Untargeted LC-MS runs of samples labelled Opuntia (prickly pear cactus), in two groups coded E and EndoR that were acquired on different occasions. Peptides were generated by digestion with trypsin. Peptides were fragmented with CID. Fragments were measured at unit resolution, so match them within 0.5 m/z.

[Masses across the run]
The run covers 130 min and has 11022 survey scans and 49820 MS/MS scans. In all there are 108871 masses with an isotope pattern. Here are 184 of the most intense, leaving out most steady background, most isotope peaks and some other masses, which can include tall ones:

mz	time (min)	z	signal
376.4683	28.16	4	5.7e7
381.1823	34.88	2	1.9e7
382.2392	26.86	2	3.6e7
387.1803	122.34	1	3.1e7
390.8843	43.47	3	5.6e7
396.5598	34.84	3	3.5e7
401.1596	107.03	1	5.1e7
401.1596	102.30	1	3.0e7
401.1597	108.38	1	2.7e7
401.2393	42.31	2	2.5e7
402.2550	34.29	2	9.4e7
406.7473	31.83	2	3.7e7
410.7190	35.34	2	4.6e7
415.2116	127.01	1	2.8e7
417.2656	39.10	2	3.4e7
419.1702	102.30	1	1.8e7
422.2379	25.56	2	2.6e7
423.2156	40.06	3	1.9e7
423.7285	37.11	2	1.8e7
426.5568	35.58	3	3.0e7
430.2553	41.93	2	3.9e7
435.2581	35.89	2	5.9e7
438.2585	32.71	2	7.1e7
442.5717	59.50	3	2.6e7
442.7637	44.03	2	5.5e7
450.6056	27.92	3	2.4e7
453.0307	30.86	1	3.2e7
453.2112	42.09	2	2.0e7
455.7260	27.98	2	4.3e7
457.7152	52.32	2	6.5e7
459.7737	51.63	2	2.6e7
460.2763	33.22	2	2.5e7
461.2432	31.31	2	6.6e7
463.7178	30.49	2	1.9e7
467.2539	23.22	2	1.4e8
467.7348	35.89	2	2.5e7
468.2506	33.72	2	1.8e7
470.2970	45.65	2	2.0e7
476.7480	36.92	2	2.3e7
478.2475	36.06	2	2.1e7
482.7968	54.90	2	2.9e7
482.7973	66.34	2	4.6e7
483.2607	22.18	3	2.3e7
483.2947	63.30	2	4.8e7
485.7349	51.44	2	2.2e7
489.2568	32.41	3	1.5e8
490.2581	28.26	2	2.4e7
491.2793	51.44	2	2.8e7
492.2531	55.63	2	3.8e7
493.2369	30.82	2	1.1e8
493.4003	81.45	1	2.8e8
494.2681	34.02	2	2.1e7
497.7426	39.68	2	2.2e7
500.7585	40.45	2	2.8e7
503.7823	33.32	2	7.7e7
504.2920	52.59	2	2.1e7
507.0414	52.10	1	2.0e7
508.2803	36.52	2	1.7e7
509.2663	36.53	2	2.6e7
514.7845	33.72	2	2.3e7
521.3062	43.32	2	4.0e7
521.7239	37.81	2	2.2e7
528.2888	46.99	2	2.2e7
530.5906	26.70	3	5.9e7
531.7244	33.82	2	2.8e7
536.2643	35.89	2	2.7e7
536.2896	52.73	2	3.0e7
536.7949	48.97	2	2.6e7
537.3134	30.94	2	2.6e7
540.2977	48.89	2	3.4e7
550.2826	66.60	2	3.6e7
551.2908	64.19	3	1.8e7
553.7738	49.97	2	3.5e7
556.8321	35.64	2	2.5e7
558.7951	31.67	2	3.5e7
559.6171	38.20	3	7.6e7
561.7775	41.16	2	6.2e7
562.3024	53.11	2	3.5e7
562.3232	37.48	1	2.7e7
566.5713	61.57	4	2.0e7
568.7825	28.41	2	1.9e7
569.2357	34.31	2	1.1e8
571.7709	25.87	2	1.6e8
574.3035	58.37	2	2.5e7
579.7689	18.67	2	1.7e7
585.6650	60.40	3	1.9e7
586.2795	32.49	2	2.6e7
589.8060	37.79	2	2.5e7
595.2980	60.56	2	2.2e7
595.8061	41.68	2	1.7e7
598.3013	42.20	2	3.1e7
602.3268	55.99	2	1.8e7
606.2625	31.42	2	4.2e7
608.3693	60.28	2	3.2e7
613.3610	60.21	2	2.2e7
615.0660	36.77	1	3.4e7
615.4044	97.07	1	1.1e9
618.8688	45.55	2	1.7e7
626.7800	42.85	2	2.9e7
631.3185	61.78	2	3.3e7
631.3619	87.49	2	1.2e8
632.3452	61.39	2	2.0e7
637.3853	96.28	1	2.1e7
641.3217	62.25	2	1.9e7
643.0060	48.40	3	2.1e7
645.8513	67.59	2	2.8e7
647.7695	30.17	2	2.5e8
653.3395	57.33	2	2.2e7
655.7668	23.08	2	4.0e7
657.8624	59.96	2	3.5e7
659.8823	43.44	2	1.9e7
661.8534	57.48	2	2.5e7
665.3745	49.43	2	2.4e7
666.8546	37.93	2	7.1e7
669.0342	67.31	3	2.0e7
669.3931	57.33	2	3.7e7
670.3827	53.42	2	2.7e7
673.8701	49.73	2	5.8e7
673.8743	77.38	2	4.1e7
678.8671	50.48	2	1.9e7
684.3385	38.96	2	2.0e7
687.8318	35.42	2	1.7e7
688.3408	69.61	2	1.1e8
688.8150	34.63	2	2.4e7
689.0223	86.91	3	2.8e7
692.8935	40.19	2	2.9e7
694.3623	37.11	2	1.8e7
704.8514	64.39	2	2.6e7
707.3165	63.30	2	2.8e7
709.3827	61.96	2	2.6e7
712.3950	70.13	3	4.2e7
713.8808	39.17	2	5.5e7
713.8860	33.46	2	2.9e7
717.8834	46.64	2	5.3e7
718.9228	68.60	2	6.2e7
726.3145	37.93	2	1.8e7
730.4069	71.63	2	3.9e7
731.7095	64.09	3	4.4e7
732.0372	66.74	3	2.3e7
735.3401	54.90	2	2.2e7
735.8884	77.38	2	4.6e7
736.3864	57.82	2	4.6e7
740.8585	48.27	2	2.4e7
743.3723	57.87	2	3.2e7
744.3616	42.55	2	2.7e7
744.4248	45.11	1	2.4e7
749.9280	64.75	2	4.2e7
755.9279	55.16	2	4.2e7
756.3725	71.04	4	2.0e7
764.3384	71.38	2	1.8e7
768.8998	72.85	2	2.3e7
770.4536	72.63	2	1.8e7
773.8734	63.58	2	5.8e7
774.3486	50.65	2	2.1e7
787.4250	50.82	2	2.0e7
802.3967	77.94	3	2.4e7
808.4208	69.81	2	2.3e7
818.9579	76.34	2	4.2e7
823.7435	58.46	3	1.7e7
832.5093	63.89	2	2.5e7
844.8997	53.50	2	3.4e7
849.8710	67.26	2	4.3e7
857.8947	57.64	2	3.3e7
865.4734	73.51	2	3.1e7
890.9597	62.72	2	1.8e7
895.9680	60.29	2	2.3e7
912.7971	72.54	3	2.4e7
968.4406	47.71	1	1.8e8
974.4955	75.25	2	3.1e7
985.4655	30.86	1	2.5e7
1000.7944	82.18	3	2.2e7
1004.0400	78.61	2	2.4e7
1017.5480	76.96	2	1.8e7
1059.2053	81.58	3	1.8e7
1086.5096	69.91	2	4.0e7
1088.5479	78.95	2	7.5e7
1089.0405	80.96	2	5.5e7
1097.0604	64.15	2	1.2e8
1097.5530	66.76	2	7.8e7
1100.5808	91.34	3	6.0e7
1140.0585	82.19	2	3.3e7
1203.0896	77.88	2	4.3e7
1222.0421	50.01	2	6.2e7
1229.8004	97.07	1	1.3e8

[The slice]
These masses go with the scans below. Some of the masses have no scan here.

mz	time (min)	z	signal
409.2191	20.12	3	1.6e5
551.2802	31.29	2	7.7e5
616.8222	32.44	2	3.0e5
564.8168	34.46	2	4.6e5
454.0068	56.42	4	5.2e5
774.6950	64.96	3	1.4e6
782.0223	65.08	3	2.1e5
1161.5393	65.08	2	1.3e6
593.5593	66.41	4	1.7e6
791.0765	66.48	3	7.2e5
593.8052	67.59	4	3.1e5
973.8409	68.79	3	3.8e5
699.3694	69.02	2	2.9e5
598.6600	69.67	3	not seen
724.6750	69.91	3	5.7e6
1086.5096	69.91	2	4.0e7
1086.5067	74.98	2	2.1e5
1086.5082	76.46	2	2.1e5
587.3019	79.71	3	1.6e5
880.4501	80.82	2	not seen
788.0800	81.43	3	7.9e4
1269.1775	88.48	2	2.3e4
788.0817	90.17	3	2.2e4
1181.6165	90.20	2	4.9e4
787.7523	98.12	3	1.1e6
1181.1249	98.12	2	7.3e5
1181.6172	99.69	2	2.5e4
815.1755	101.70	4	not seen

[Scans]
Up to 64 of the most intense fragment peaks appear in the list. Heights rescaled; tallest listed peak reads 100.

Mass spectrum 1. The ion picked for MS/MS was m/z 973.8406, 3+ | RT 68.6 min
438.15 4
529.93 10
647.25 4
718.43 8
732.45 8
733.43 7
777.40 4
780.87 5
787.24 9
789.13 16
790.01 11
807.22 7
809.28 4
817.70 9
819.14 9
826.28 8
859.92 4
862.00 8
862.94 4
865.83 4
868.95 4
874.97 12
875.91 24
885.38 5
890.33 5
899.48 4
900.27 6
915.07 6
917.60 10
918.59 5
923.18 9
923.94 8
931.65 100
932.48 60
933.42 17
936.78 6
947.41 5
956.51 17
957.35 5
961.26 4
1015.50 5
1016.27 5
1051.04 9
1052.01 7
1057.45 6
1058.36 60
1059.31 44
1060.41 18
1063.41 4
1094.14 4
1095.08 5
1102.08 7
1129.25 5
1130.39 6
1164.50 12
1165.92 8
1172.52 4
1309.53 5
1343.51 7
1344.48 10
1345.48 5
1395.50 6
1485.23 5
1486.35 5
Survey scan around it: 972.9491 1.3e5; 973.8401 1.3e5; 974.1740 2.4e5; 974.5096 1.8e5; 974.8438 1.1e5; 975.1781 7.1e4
Assigned peaks: b17(2+) (931.65), y10 (1058.36), y10+i (1059.31), b14(2+) (789.13), b16(2+) (874.97), y10(2+) (529.93), y7 (819.14), b20(2+) (1051.04), b15(2+) (817.70), b13(2+) (732.45), y13 (1343.51), y8 (890.33), b19(2+) (1015.50), y5 (647.25), y9 (961.26)
Peptide call: NRIPIVNPSTEEIIGDIPAATAEDVER
Confidence in the match: good, 90%

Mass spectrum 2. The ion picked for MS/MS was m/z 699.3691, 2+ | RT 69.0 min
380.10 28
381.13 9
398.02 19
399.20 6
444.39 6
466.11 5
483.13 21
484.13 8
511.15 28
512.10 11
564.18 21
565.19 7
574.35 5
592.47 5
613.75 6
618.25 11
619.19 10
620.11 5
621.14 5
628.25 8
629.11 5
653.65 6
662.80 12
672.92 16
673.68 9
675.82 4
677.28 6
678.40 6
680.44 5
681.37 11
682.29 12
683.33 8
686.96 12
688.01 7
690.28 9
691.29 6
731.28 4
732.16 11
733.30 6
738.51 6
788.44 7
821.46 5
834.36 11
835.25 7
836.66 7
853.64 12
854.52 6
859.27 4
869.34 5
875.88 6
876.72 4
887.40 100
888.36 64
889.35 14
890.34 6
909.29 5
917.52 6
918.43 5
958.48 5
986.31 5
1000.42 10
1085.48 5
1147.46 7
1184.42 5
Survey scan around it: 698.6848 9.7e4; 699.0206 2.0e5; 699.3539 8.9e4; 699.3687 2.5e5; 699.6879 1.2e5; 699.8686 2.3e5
Assigned peaks: y9 (887.40), y9+i (888.36), b3-H2O (380.10), b4 (511.15), a4 (483.13), y6 (564.18), b3 (398.02), b7 (834.36), y12(2+) (618.25), b4+i (512.10), y10 (1000.42), precursor-H2O(2+) (690.28), b3-H2O+i (381.13), y6+i (565.19), b7+i (835.25), y11 (1147.46), y7 (677.28), b3+i (399.20), y11(2+) (574.35), y9-H2O (869.34)
Peptide call: YSFLPLIGDGSTK
Confidence in the match: firm, 99%

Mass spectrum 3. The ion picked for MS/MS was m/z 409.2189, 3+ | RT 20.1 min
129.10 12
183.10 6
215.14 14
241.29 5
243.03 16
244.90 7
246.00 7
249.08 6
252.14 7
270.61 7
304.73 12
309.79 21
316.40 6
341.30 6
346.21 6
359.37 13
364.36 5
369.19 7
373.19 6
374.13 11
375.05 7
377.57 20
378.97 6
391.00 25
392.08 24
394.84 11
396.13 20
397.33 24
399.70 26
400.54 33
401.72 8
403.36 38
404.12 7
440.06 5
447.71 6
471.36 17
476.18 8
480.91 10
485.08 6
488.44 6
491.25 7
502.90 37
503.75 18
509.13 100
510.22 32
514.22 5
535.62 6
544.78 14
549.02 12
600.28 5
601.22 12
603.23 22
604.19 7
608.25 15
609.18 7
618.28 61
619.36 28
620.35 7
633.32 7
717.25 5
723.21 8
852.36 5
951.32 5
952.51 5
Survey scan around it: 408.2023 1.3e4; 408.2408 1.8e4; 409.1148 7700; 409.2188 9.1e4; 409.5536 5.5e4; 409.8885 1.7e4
Assigned peaks: b4 (509.13), y5 (618.28), precursor-H2O(3+) (403.36), b4+i (510.22), y5+i (619.36), y5(2+) (309.79), b3 (396.13), y8-H2O(2+) (471.36), b5 (608.25), y9(2+) (544.78), y6(2+) (359.37), y5-NH3 (601.22), b5(2+) (304.73), y3 (374.13), b6 (723.21), b8(2+) (476.18), y4(2+) (252.14), b5+i (609.18), b4-H2O (491.25), b2-H2O (249.08), y5-H2O (600.28), b8 (951.32), b7 (852.36)
Peptide call: HEEIVDEVKK
Confidence in the match: firm, 99%

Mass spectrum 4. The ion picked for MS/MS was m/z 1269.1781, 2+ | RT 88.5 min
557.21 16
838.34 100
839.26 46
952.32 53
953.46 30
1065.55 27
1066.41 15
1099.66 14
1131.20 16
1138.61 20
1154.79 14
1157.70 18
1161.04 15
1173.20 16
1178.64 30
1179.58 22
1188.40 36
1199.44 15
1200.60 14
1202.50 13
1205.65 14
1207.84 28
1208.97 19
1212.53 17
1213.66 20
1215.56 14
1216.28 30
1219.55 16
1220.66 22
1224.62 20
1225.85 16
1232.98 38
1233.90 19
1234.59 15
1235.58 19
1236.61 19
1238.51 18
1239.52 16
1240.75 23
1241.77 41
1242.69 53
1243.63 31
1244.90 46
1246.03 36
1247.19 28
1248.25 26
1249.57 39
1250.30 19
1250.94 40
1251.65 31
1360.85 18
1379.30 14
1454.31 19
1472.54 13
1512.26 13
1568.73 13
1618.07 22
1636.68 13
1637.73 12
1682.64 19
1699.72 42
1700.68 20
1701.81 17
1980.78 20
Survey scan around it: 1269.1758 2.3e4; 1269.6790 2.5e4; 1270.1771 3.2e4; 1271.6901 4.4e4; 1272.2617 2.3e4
Assigned peaks: y8 (838.34), y9 (952.32), y8+i (839.26), b15 (1699.72), y9+i (953.46), y11 (1178.64), y10 (1065.55), y11+i (1179.58), b15+i (1700.68), b18 (1980.78), b15-NH3 (1682.64), y5 (557.21), y10+i (1066.41), y15 (1636.68), b14-NH3 (1568.73), b13 (1472.54), y15+i (1637.73)
Peptide call: ALMDINENPVYVLLNPAINPAQK
Confidence in the match: good, 90%

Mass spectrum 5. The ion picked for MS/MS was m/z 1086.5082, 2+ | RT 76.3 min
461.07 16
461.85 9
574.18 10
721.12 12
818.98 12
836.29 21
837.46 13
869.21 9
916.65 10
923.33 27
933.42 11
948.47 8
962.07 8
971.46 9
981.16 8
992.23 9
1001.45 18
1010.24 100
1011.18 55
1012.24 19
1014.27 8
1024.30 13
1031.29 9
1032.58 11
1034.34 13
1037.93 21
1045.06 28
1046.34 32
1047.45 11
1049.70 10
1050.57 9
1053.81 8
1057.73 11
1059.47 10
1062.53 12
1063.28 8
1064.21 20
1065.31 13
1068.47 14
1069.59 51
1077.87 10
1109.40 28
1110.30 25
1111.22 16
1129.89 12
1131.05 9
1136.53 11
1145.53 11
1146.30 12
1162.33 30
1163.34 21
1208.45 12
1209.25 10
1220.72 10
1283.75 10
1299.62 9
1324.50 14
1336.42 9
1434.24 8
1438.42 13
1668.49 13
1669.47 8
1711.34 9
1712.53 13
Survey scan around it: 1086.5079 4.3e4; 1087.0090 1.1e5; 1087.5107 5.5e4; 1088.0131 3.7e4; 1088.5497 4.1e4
Assigned peaks: y9 (1010.24), y9+i (1011.18), b11 (1162.33), y10 (1109.40), y8 (923.33), b11+i (1163.34), y7 (836.29), y18(2+) (1001.45), y4 (461.07), y7+i (837.46), y15 (1668.49), y13 (1438.42), y6 (721.12), y11 (1208.45), y11+i (1209.25), y5 (574.18), y9-H2O or y18-H2O(2+) (992.23), b13 (1336.42), b10 (1063.28), y15+i (1669.47)
Peptide call: GILGYTEDDVVSSDFIGDNR
Confidence in the match: firm, 99%

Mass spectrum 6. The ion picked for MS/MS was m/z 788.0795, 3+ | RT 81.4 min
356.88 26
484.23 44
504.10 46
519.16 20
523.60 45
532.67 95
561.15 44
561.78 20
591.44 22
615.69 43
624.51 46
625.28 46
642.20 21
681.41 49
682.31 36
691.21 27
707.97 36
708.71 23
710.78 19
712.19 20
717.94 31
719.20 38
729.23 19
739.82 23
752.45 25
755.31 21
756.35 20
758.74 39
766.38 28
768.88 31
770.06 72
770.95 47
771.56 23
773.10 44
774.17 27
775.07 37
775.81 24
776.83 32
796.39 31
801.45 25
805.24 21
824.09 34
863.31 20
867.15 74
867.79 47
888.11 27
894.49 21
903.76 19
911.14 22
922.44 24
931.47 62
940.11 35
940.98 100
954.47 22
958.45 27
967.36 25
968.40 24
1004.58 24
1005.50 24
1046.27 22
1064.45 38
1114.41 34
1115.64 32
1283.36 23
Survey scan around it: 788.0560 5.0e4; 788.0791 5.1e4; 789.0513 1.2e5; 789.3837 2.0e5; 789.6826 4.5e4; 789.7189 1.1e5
Assigned peaks: y13(2+) (681.41), y12(2+) (625.28), b11(2+) (615.69), y7 (691.21), b7 (801.45), y18(2+) (967.36), b17(2+) (922.44), y8 (805.24), y5 (519.16)
Peptide call: IDLSPFQSLIN[Deamidated]SLQNTASSVAR
Confidence in the match: tentative, 40%
Not ruled out: IDLSPFQSLINSLQ[Deamidated]NTASSVAR (speculative, 10%)
Same sequence; the site is what is uncertain.

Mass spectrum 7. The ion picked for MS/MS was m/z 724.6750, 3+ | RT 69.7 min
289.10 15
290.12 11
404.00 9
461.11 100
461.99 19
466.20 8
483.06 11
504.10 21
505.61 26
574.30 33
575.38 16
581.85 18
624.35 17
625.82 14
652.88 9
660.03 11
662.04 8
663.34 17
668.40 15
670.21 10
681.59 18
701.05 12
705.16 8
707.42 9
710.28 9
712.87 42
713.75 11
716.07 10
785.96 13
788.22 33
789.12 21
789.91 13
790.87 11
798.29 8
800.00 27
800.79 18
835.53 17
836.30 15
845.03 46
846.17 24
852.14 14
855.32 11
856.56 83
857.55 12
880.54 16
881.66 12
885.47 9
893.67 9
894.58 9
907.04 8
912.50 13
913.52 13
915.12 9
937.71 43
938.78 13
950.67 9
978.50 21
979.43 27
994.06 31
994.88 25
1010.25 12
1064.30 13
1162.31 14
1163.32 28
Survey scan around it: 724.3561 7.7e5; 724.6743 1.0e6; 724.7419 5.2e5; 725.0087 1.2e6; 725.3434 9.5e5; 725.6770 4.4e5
The same neutral mass as scan 5, in a different charge state, but 7 min earlier. Shared peaks include that scan's b11, y4, y5 and y9.
Assigned peaks: y4 (461.11), b16(2+) (856.56), y5 (574.30), b15(2+) (800.00), b5 (504.10), y4+i (461.99), b11(2+) (581.85), y5+i (575.38), y2 (289.10), b11 (1162.31), y9 (1010.25), y3 (404.00), y12(2+) (662.04)
Peptide call: GILGYTEDDVVSSDFIGDNR
Confidence in the match: good, 90%

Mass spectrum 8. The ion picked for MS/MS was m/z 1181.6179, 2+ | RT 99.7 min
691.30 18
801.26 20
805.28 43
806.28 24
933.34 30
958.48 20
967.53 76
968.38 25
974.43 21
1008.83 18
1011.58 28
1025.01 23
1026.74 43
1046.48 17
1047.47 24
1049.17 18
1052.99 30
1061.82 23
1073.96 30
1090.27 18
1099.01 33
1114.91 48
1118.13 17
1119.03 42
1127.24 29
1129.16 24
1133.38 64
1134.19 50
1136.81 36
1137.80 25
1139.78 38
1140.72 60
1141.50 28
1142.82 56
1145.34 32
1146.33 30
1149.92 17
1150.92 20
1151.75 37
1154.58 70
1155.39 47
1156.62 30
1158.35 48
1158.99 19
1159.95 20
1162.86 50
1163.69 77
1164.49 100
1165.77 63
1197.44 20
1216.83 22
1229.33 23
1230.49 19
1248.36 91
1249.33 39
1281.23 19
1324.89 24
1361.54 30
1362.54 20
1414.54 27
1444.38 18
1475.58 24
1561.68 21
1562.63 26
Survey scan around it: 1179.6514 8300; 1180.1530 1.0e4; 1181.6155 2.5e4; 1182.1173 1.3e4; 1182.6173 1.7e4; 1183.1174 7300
Assigned peaks: y12 (1248.36), y18(2+) (967.53), y11 (1133.38), y11+i (1134.19), y8 (805.28), y12+i (1249.33), y13 (1361.54), y9 (933.34), y8+i (806.28), b11 (1229.33), y15 (1561.68), b7 (801.26), y13+i (1362.54), b11+i (1230.49), y7 (691.30), y10 (1046.48)
Peptide call: IDLSPFQSLIN[Deamidated]SLQNTASSVAR
Confidence in the match: fair, 75%

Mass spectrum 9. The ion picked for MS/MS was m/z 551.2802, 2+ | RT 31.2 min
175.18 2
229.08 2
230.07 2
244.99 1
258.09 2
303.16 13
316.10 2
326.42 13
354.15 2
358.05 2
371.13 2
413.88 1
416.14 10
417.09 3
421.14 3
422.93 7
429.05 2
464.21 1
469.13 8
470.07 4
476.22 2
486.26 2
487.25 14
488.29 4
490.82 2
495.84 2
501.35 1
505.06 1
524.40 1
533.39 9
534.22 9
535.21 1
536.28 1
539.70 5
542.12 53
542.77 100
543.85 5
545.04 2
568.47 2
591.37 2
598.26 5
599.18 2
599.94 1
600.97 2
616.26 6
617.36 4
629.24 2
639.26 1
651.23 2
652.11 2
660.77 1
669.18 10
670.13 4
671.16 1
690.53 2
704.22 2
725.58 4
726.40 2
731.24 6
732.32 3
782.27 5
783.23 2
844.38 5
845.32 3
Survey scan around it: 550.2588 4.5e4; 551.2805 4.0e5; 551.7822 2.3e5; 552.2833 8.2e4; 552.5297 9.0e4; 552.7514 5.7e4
Assigned peaks: precursor-H2O(2+) (542.12), y4 (487.25), y2 (303.16), b6-NH3 (669.18), y3 (416.14), b4-NH3 (469.13), y6 (731.24), y5 (616.26), y7 (844.38), b7-NH3 (782.27), b6-NH3+i (670.13), y4+i (488.29), y6+i (732.32), y7+i (845.32), y3+i (417.09), b2 (258.09), b3-NH3 (354.15), y1 (175.18), b7-NH3+i (783.23)
Peptide call: QELDEALQR
Confidence in the match: fair, 70%
Not ruled out: QEIDEALQR (speculative, 25%)
The sequence fits with Ile and with Leu.

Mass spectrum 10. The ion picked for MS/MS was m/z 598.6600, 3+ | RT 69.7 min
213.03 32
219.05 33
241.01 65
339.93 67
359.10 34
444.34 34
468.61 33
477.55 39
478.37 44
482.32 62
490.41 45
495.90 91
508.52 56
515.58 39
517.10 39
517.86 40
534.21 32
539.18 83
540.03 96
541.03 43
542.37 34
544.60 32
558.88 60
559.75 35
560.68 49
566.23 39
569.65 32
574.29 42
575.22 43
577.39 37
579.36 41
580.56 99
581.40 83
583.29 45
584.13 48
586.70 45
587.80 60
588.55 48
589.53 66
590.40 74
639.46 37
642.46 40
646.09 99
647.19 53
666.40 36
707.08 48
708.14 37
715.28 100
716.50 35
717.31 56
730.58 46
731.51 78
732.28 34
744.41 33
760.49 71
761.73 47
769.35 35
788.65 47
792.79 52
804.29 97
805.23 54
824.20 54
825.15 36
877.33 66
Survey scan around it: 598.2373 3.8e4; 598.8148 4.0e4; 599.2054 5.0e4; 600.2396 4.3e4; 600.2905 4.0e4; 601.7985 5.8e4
Assigned peaks: y6 (646.09), y8 (804.29), b9(2+) (495.90), b10(2+) (539.18), b14(2+) (760.49), b8 (877.33), y7 (717.31), y8+i (805.23), y6+i (647.19), y11(2+) (574.29), y5 (517.10), b12(2+) (639.46), b5 (534.21)
Peptide call: HILAVLDDLSAEQ[Deamidated]LGAK
Confidence in the match: fair, 80%

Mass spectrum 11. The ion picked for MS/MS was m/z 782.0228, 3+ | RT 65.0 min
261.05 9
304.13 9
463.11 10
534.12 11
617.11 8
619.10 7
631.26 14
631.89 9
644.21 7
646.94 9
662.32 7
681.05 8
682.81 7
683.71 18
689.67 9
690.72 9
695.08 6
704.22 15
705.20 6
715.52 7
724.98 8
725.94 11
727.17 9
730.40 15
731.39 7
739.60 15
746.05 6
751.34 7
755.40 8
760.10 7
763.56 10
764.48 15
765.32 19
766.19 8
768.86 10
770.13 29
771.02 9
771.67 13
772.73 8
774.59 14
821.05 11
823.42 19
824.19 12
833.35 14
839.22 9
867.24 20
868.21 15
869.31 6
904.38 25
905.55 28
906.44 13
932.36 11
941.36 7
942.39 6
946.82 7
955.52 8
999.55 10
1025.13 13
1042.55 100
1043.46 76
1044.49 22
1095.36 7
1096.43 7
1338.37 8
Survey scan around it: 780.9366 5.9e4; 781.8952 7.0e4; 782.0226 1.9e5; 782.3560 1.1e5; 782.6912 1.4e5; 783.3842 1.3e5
Assigned peaks: y18(2+) (1042.55), y7 (867.24), y14(2+) (823.42), y6 (704.22), b13(2+) (739.60), y12(2+) or b13-H2O(2+) (730.40), b11-H2O(2+) (631.26), b17-H2O(2+) (932.36), b14(2+) (821.05), y4 (534.12), y3 (463.11), b12(2+) (689.67), b2 (261.05), y16(2+) (955.52), b17(2+) (941.36), y6+i (705.20)
Peptide call: FISSTYGEEENVVYGLAQC[Carbamidomethyl]R + a sodium ion in place of a proton (+21.982 Da) (site open)
Confidence in the match: tentative, 40%

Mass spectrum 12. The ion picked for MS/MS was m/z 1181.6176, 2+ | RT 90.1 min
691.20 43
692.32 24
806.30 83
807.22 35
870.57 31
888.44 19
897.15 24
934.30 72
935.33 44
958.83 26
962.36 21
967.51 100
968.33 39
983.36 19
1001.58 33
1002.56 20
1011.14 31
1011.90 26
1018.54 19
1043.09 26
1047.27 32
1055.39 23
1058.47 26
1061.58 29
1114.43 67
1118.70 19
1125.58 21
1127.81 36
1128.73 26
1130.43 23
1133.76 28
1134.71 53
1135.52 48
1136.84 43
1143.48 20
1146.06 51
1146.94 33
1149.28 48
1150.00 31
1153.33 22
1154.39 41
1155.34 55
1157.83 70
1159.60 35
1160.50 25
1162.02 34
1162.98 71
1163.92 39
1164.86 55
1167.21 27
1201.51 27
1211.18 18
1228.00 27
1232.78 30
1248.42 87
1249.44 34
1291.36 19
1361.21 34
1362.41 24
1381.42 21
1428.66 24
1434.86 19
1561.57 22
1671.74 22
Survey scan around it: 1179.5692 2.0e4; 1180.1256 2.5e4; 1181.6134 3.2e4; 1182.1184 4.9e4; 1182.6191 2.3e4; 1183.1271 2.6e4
Assigned peaks: y18(2+) (967.51), y12 (1248.42), y8 (806.30), y9 (934.30), b10 (1114.43), y9+i (935.33), y7 (691.20), y8+i (807.22), y12+i (1249.44), y10 (1047.27), y19(2+) (1011.14), y7+i (692.32), b13 (1428.66), y15 (1561.57), b15 (1671.74), b9-H2O (983.36)
Peptide call: IDLSPFQSLINSLQN[Deamidated]TASSVAR
Confidence in the match: good, 95%

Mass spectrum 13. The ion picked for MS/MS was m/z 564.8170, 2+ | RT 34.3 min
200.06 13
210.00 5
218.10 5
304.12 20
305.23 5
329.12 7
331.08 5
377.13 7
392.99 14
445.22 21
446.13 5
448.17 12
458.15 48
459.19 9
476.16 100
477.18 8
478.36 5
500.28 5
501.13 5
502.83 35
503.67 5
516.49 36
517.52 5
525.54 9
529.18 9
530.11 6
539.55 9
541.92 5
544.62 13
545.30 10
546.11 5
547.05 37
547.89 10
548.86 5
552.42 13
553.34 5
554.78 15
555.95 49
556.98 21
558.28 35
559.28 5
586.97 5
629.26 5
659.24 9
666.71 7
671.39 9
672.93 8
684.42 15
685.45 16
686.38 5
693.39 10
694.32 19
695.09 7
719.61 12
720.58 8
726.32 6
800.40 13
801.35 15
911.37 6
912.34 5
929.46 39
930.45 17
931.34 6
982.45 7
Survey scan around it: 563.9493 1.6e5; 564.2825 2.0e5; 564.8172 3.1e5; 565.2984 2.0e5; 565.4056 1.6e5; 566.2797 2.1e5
Assigned peaks: precursor-H2O(2+) (555.95), b4 (458.15), y8 (929.46), y5 (558.28), y4 (445.22), y8+i (930.45), b6 (684.42), b2 (200.06), y7 (800.40), y6 (671.39), y9(2+) (529.18), b4+i (459.19), b3 (329.12), b9 (982.45), y5+i (559.28), y2 (218.10), y4+i (446.13)
Peptide call: AQEELIQVAK
Confidence in the match: firm, 99%

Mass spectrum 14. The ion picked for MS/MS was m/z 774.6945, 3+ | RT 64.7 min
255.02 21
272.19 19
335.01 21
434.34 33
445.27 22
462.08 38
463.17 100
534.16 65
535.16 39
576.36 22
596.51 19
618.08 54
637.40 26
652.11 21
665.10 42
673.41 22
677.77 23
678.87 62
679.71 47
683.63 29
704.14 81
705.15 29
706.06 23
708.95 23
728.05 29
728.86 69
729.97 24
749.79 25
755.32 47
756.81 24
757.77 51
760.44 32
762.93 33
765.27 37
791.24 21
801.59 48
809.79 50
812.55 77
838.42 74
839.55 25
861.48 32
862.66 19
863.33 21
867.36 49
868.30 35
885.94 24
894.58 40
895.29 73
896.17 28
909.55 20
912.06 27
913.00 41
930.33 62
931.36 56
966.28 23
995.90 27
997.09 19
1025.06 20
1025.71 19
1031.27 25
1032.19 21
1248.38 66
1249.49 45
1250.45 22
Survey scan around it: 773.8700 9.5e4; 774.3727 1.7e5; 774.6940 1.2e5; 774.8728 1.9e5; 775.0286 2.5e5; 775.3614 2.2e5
Assigned peaks: y3 (463.17), y6 (704.14), y14(2+) (812.55), b15(2+) (838.42), b16(2+) (895.29), y4 (534.16), b12(2+) (678.87), b17(2+) (930.33), b14(2+) (809.79), y7 (867.36), y7+i (868.30), y6+i (705.15), y18(2+) (1031.27), y8 (966.28), y2 (335.01)
Peptide call: FISSTYGEEENVVYGLAQC[Carbamidomethyl]R
Confidence in the match: good, 90%

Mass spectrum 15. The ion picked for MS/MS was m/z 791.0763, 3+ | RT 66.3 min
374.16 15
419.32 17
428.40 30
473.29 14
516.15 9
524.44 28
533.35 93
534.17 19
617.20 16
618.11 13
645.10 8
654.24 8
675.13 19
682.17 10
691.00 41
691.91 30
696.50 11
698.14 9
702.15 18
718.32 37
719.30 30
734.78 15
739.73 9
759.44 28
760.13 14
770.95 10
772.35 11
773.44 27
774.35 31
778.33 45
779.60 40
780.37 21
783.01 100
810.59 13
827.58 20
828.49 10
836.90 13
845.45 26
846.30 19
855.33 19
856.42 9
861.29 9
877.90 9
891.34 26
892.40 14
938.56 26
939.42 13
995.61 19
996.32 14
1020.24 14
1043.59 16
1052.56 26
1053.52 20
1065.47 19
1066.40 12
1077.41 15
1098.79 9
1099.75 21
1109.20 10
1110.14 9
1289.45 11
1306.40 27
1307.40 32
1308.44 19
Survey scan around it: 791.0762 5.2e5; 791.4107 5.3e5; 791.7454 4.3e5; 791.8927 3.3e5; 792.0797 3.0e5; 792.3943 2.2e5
Assigned peaks: y9(2+) (533.35), y12(2+) (691.00), y6 (718.32), y13(2+) (759.44), b12 (1306.40), y16(2+) (938.56), y15(2+) (845.45), y18(2+) (1052.56), b15(2+) (827.58), y7 (855.33), y17(2+) (995.61), y9 (1065.47), b13(2+) or y18(3+) (702.15), y5 (617.20), y9+i (1066.40), y19(2+) (1109.20), b6 (682.17), y7+i (856.42), b16(2+) (877.90), y4 (516.15), b12(2+) or a6 (654.24)
Peptide call: GPLNNWATHLSDPLHTTILDR
Confidence in the match: firm, 99%

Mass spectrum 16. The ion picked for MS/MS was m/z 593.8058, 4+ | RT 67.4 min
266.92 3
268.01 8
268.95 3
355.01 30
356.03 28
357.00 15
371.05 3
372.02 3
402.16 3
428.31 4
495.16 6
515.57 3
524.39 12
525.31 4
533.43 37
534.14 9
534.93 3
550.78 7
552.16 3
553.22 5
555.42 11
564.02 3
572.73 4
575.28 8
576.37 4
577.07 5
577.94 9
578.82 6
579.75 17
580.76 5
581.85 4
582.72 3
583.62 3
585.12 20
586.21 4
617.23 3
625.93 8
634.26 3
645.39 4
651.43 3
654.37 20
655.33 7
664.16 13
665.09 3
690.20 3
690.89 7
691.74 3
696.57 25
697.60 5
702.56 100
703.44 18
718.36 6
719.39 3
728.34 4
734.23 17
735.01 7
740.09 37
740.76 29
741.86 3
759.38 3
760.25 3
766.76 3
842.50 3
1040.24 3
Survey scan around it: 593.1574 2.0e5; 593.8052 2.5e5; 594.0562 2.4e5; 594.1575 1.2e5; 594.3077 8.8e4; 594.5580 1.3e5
Assigned peaks: y18(3+) or b13(2+) (702.56), y19(3+) (740.09), y9(2+) (533.43), y18-H2O(3+) (696.57), b12(2+) (654.37), b3 (268.01), y12(2+) (690.89), y6 (718.36), y5 (617.23), y6+i (719.39)
Peptide call: GPLNN[Deamidated]WATHLSDPLHTTILDR
Confidence in the match: tentative, 50%
Not ruled out: GPLN[Deamidated]NWATHLSDPLHTTILDR (tentative, 40%)
Same sequence; the site is what is uncertain.

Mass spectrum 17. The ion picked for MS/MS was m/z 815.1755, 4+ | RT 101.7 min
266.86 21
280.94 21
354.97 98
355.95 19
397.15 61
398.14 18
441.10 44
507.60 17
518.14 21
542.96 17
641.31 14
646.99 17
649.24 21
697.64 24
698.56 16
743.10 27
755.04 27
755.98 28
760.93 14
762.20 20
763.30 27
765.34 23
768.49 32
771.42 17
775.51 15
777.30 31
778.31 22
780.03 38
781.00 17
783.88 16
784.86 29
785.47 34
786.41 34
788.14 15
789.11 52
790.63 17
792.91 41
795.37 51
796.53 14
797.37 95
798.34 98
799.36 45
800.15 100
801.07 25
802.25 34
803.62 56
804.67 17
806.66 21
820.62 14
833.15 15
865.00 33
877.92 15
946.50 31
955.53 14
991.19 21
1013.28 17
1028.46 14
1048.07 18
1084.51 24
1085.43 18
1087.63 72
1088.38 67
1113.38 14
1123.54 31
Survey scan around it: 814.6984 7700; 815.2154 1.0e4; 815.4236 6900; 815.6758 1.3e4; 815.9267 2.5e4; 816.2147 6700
Assigned peaks: y20(2+) (1087.63), y21(2+) (1123.54), b12 (1084.51), y5 (649.24), y4 (518.14), y6 (762.20), b12+i (1085.43), b16-H2O(2+) (760.93)
Peptide call: TGLISSVGNLAAPVEEWTVGGTALTALMDVER
Confidence in the match: tentative, 60%

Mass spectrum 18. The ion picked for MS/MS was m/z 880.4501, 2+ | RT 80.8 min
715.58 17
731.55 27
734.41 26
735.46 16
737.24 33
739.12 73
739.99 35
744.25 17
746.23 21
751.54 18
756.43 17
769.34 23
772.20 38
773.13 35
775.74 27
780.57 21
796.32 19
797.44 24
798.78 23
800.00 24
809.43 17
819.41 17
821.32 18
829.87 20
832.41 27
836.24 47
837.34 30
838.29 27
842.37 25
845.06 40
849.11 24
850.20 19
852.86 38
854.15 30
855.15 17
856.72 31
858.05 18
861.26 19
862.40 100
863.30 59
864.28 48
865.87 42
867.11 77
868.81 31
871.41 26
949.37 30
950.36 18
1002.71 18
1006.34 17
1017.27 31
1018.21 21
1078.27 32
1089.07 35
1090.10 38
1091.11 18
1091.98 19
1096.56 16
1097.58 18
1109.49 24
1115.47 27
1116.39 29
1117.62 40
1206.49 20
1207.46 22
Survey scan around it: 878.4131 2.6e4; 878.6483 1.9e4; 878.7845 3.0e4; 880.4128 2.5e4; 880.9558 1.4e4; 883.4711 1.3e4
Assigned peaks: y8 (836.24), y7 (737.24), y10 (1078.27), y8+i (837.34), y9 (949.37), precursor-H2O(2+) (871.41), y11 (1206.49), y9+i (950.36), y14(2+) (756.43), b9-NH3 (1006.34)
Peptide call: FTSAFQEIVDAYGIAK
Confidence in the match: good, 90%

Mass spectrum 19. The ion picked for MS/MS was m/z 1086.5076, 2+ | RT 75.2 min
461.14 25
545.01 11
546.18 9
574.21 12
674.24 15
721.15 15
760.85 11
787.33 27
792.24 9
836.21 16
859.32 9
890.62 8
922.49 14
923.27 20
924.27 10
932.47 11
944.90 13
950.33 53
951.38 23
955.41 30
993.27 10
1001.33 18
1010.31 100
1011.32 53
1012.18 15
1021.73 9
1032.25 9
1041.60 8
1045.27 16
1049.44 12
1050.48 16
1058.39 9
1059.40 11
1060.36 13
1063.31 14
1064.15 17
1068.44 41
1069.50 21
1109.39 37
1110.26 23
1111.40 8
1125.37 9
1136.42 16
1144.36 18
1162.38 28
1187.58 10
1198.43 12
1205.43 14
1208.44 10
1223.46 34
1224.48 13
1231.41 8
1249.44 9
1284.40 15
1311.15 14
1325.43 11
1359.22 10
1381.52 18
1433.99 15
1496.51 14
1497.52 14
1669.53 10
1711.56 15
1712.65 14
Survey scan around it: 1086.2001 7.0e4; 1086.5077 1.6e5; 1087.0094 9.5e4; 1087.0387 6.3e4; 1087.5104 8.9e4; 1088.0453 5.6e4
Same precursor as scan 5. Shared peaks include that scan's y5, y6, y7, y8, y9, y10, y11 and y18(2+).
Assigned peaks: y9 (1010.31), y9+i (1011.32), y10 (1109.39), b11 (1162.38), y4 (461.14), y10+i (1110.26), y8 (923.27), b11-H2O (1144.36), y18(2+) (1001.33), y7 (836.21), b10-H2O (1045.27), y6 (721.15), b16 (1711.56), b10 (1063.31), b16+i (1712.65), y17(2+) (944.90), y5 (574.21), y11 (1208.44), y8+i (924.27), y9-NH3 (993.27), b12 (1249.44), b12-H2O (1231.41)
Peptide call: GILGYTEDDVVSSDFIGDNR
Confidence in the match: firm, 99%

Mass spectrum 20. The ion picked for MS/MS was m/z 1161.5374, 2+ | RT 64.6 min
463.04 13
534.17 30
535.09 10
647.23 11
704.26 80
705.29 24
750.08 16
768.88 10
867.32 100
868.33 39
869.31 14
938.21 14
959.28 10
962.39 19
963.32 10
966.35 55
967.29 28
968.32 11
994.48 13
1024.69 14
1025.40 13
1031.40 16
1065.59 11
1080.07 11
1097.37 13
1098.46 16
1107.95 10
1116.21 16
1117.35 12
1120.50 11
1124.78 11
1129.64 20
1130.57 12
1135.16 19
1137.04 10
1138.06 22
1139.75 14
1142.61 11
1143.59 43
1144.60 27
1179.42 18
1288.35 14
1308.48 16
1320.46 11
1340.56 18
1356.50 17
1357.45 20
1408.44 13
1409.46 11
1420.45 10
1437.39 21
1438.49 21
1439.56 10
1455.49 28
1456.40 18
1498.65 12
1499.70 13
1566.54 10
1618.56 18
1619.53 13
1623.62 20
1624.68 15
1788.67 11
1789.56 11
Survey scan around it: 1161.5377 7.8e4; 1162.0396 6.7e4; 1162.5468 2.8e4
The same neutral mass as scan 14, at another charge and at about the same time. The peaks in common include that scan's y3, y4, y6, y7, y8 and y18(2+).
Assigned peaks: y7 (867.32), y6 (704.26), y8 (966.35), y7+i (868.33), y4 (534.17), y8+i (967.29), b13 (1455.49), y6+i (705.29), y14 (1623.62), y10 (1179.42), b13+i (1456.40), b14 (1618.56), b12 (1356.50), y11 (1308.48), y18(2+) (1031.40), y14+i (1624.68), y3 (463.04), b14+i (1619.53), y5 (647.23), y9 (1065.59), b16+i (1789.56), b16 (1788.67), y13 (1566.54), y4+i (535.09)
Peptide call: FISSTYGEEENVVYGLAQC[Carbamidomethyl]R
Confidence in the match: firm, 99%

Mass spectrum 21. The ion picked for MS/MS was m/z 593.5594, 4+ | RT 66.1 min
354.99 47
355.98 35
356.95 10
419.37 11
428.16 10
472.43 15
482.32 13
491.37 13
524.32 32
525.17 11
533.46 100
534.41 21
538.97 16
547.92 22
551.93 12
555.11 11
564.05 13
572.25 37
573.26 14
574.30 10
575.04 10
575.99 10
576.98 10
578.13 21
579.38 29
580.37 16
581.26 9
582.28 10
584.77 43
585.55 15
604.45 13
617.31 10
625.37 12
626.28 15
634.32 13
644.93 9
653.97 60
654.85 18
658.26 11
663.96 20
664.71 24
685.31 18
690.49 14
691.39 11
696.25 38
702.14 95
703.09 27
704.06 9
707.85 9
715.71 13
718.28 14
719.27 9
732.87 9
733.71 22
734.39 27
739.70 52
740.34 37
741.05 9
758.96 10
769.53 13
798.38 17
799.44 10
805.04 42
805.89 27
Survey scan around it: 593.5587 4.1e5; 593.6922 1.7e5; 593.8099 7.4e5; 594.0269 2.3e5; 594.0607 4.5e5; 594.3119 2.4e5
The same neutral mass as scan 15, in a different charge state and at about the same time. The peaks in common include scan 15's y5, y6 and y9(2+).
Assigned peaks: y9(2+) (533.46), y18(3+) or b13(2+) (702.14), b12(2+) (653.97), y6 (718.28), y11(2+) (634.32), b14(2+) (758.96), y5 (617.31)
Peptide call: GPLNNWATHLSDPLHTTILDR
Confidence in the match: good, 95%

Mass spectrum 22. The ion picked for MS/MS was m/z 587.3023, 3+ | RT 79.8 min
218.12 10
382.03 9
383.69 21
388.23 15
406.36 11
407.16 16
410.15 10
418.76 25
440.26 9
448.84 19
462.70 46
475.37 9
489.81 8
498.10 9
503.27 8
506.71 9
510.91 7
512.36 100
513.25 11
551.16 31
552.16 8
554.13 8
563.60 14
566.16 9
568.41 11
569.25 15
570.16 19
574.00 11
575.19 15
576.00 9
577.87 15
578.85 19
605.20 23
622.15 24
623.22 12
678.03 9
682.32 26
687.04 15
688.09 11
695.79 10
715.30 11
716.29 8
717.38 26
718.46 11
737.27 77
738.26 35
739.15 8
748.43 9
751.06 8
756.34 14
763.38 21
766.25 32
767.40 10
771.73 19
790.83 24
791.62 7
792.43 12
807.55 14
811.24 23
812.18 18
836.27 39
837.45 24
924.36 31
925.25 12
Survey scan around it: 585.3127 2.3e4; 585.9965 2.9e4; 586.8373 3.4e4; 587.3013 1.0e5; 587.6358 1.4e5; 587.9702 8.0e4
Same neutral mass as scan 18, in a different charge state. The peaks in common include scan 18's y7, y8 and y14(2+).
Assigned peaks: b9(2+) (512.36), y7 (737.27), b8(2+) (462.70), y8 (836.27), y7+i (738.26), y5 (551.16), b8 (924.36), b6 (682.32), y8(2+) (418.76), y8+i (837.45), y6 (622.15), b11(2+) or y6-NH3 (605.20), b7 (811.24), b14(2+) (771.73), b4 (407.16), y4 (388.23), b12(2+) (687.04), y14(2+) (756.34), b8+i (925.25), y6+i (623.22), b13(2+) (715.30), y2 (218.12), y9(2+) (475.37), b5 (554.13), b9-H2O(2+) (503.27), y5+i (552.16)
Peptide call: FTSAFQEIVDAYGIAK
Confidence in the match: firm, 99%

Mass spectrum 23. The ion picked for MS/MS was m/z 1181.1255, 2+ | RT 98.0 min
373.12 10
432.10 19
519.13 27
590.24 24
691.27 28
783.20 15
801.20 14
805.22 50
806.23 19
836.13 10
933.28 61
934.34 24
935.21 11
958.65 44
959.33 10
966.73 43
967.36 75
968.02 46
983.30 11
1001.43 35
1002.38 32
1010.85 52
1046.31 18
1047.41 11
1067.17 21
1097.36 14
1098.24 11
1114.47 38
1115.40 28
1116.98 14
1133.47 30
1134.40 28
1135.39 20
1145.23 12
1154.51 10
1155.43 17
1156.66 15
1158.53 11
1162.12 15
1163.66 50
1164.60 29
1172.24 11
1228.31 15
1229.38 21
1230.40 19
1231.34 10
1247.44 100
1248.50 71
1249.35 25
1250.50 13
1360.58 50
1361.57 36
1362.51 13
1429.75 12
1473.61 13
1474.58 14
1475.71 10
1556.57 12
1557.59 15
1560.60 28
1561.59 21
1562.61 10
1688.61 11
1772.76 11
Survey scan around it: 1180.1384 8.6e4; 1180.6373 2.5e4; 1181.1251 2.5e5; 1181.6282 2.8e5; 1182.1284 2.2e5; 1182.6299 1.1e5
Against scan 12, this peptide measures about 0.98 Da lighter. Recurring here: scan 12's b10, y7, y18(2+) and y19(2+).
Assigned peaks: y12 (1247.44), y18(2+) (967.36), y12+i (1248.50), y9 (933.28), y19(2+) (1010.85), y8 (805.22), y13 (1360.58), b10 (1114.47), y13+i (1361.57), b9 (1001.43), y11 (1133.47), y15 (1560.60), y7 (691.27), y5 (519.13), y6 (590.24), y9+i (934.34), y20(2+) (1067.17), y15+i (1561.59), y8+i (806.23), y4 (432.10), y10 (1046.31), b7-H2O (783.20), b10-NH3 (1097.36), b7 (801.20), y14+i (1474.58), y14 (1473.61), b14 (1556.57), b9-H2O (983.30), precursor-H2O(2+) (1172.24), y10+i (1047.41), b10-NH3+i (1098.24)
Peptide call: IDLSPFQSLINSLQNTASSVAR
Confidence in the match: firm, 99%

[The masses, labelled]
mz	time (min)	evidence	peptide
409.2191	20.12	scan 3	HEEIVDEVKK
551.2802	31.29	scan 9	QELDEALQR (I or L uncertain)
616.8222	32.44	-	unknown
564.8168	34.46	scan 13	AQEELIQVAK
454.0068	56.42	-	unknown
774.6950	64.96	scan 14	FISSTYGEEENVVYGLAQC[Carbamidomethyl]R
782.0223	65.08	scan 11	FISSTYGEEENVVYGLAQC[Carbamidomethyl]R, carrying a sodium ion in place of a proton (+21.982 Da) at an undetermined site (only a guess)
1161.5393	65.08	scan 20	FISSTYGEEENVVYGLAQC[Carbamidomethyl]R
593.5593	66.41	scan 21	GPLNNWATHLSDPLHTTILDR
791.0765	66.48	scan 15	GPLNNWATHLSDPLHTTILDR
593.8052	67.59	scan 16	GPLNN[Deamidated]WATHLSDPLHTTILDR (site uncertain)
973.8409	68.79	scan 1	NRIPIVNPSTEEIIGDIPAATAEDVER
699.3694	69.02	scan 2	YSFLPLIGDGSTK
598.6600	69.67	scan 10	HILAVLDDLSAEQ[Deamidated]LGAK (uncertain)
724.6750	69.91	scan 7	GILGYTEDDVVSSDFIGDNR
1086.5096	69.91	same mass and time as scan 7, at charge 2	GILGYTEDDVVSSDFIGDNR
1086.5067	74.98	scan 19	GILGYTEDDVVSSDFIGDNR
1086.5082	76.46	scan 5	GILGYTEDDVVSSDFIGDNR
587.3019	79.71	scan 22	FTSAFQEIVDAYGIAK
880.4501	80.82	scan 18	FTSAFQEIVDAYGIAK
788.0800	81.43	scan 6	IDLSPFQSLIN[Deamidated]SLQNTASSVAR (only a guess)
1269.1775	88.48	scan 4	ALMDINENPVYVLLNPAINPAQK
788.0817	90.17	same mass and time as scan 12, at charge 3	IDLSPFQSLINSLQN[Deamidated]TASSVAR
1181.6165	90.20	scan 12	IDLSPFQSLINSLQN[Deamidated]TASSVAR
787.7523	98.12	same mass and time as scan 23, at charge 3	IDLSPFQSLINSLQNTASSVAR
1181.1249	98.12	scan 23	IDLSPFQSLINSLQNTASSVAR
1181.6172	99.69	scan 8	IDLSPFQSLIN[Deamidated]SLQNTASSVAR (uncertain)
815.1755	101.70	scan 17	TGLISSVGNLAAPVEEWTVGGTALTALMDVER (uncertain)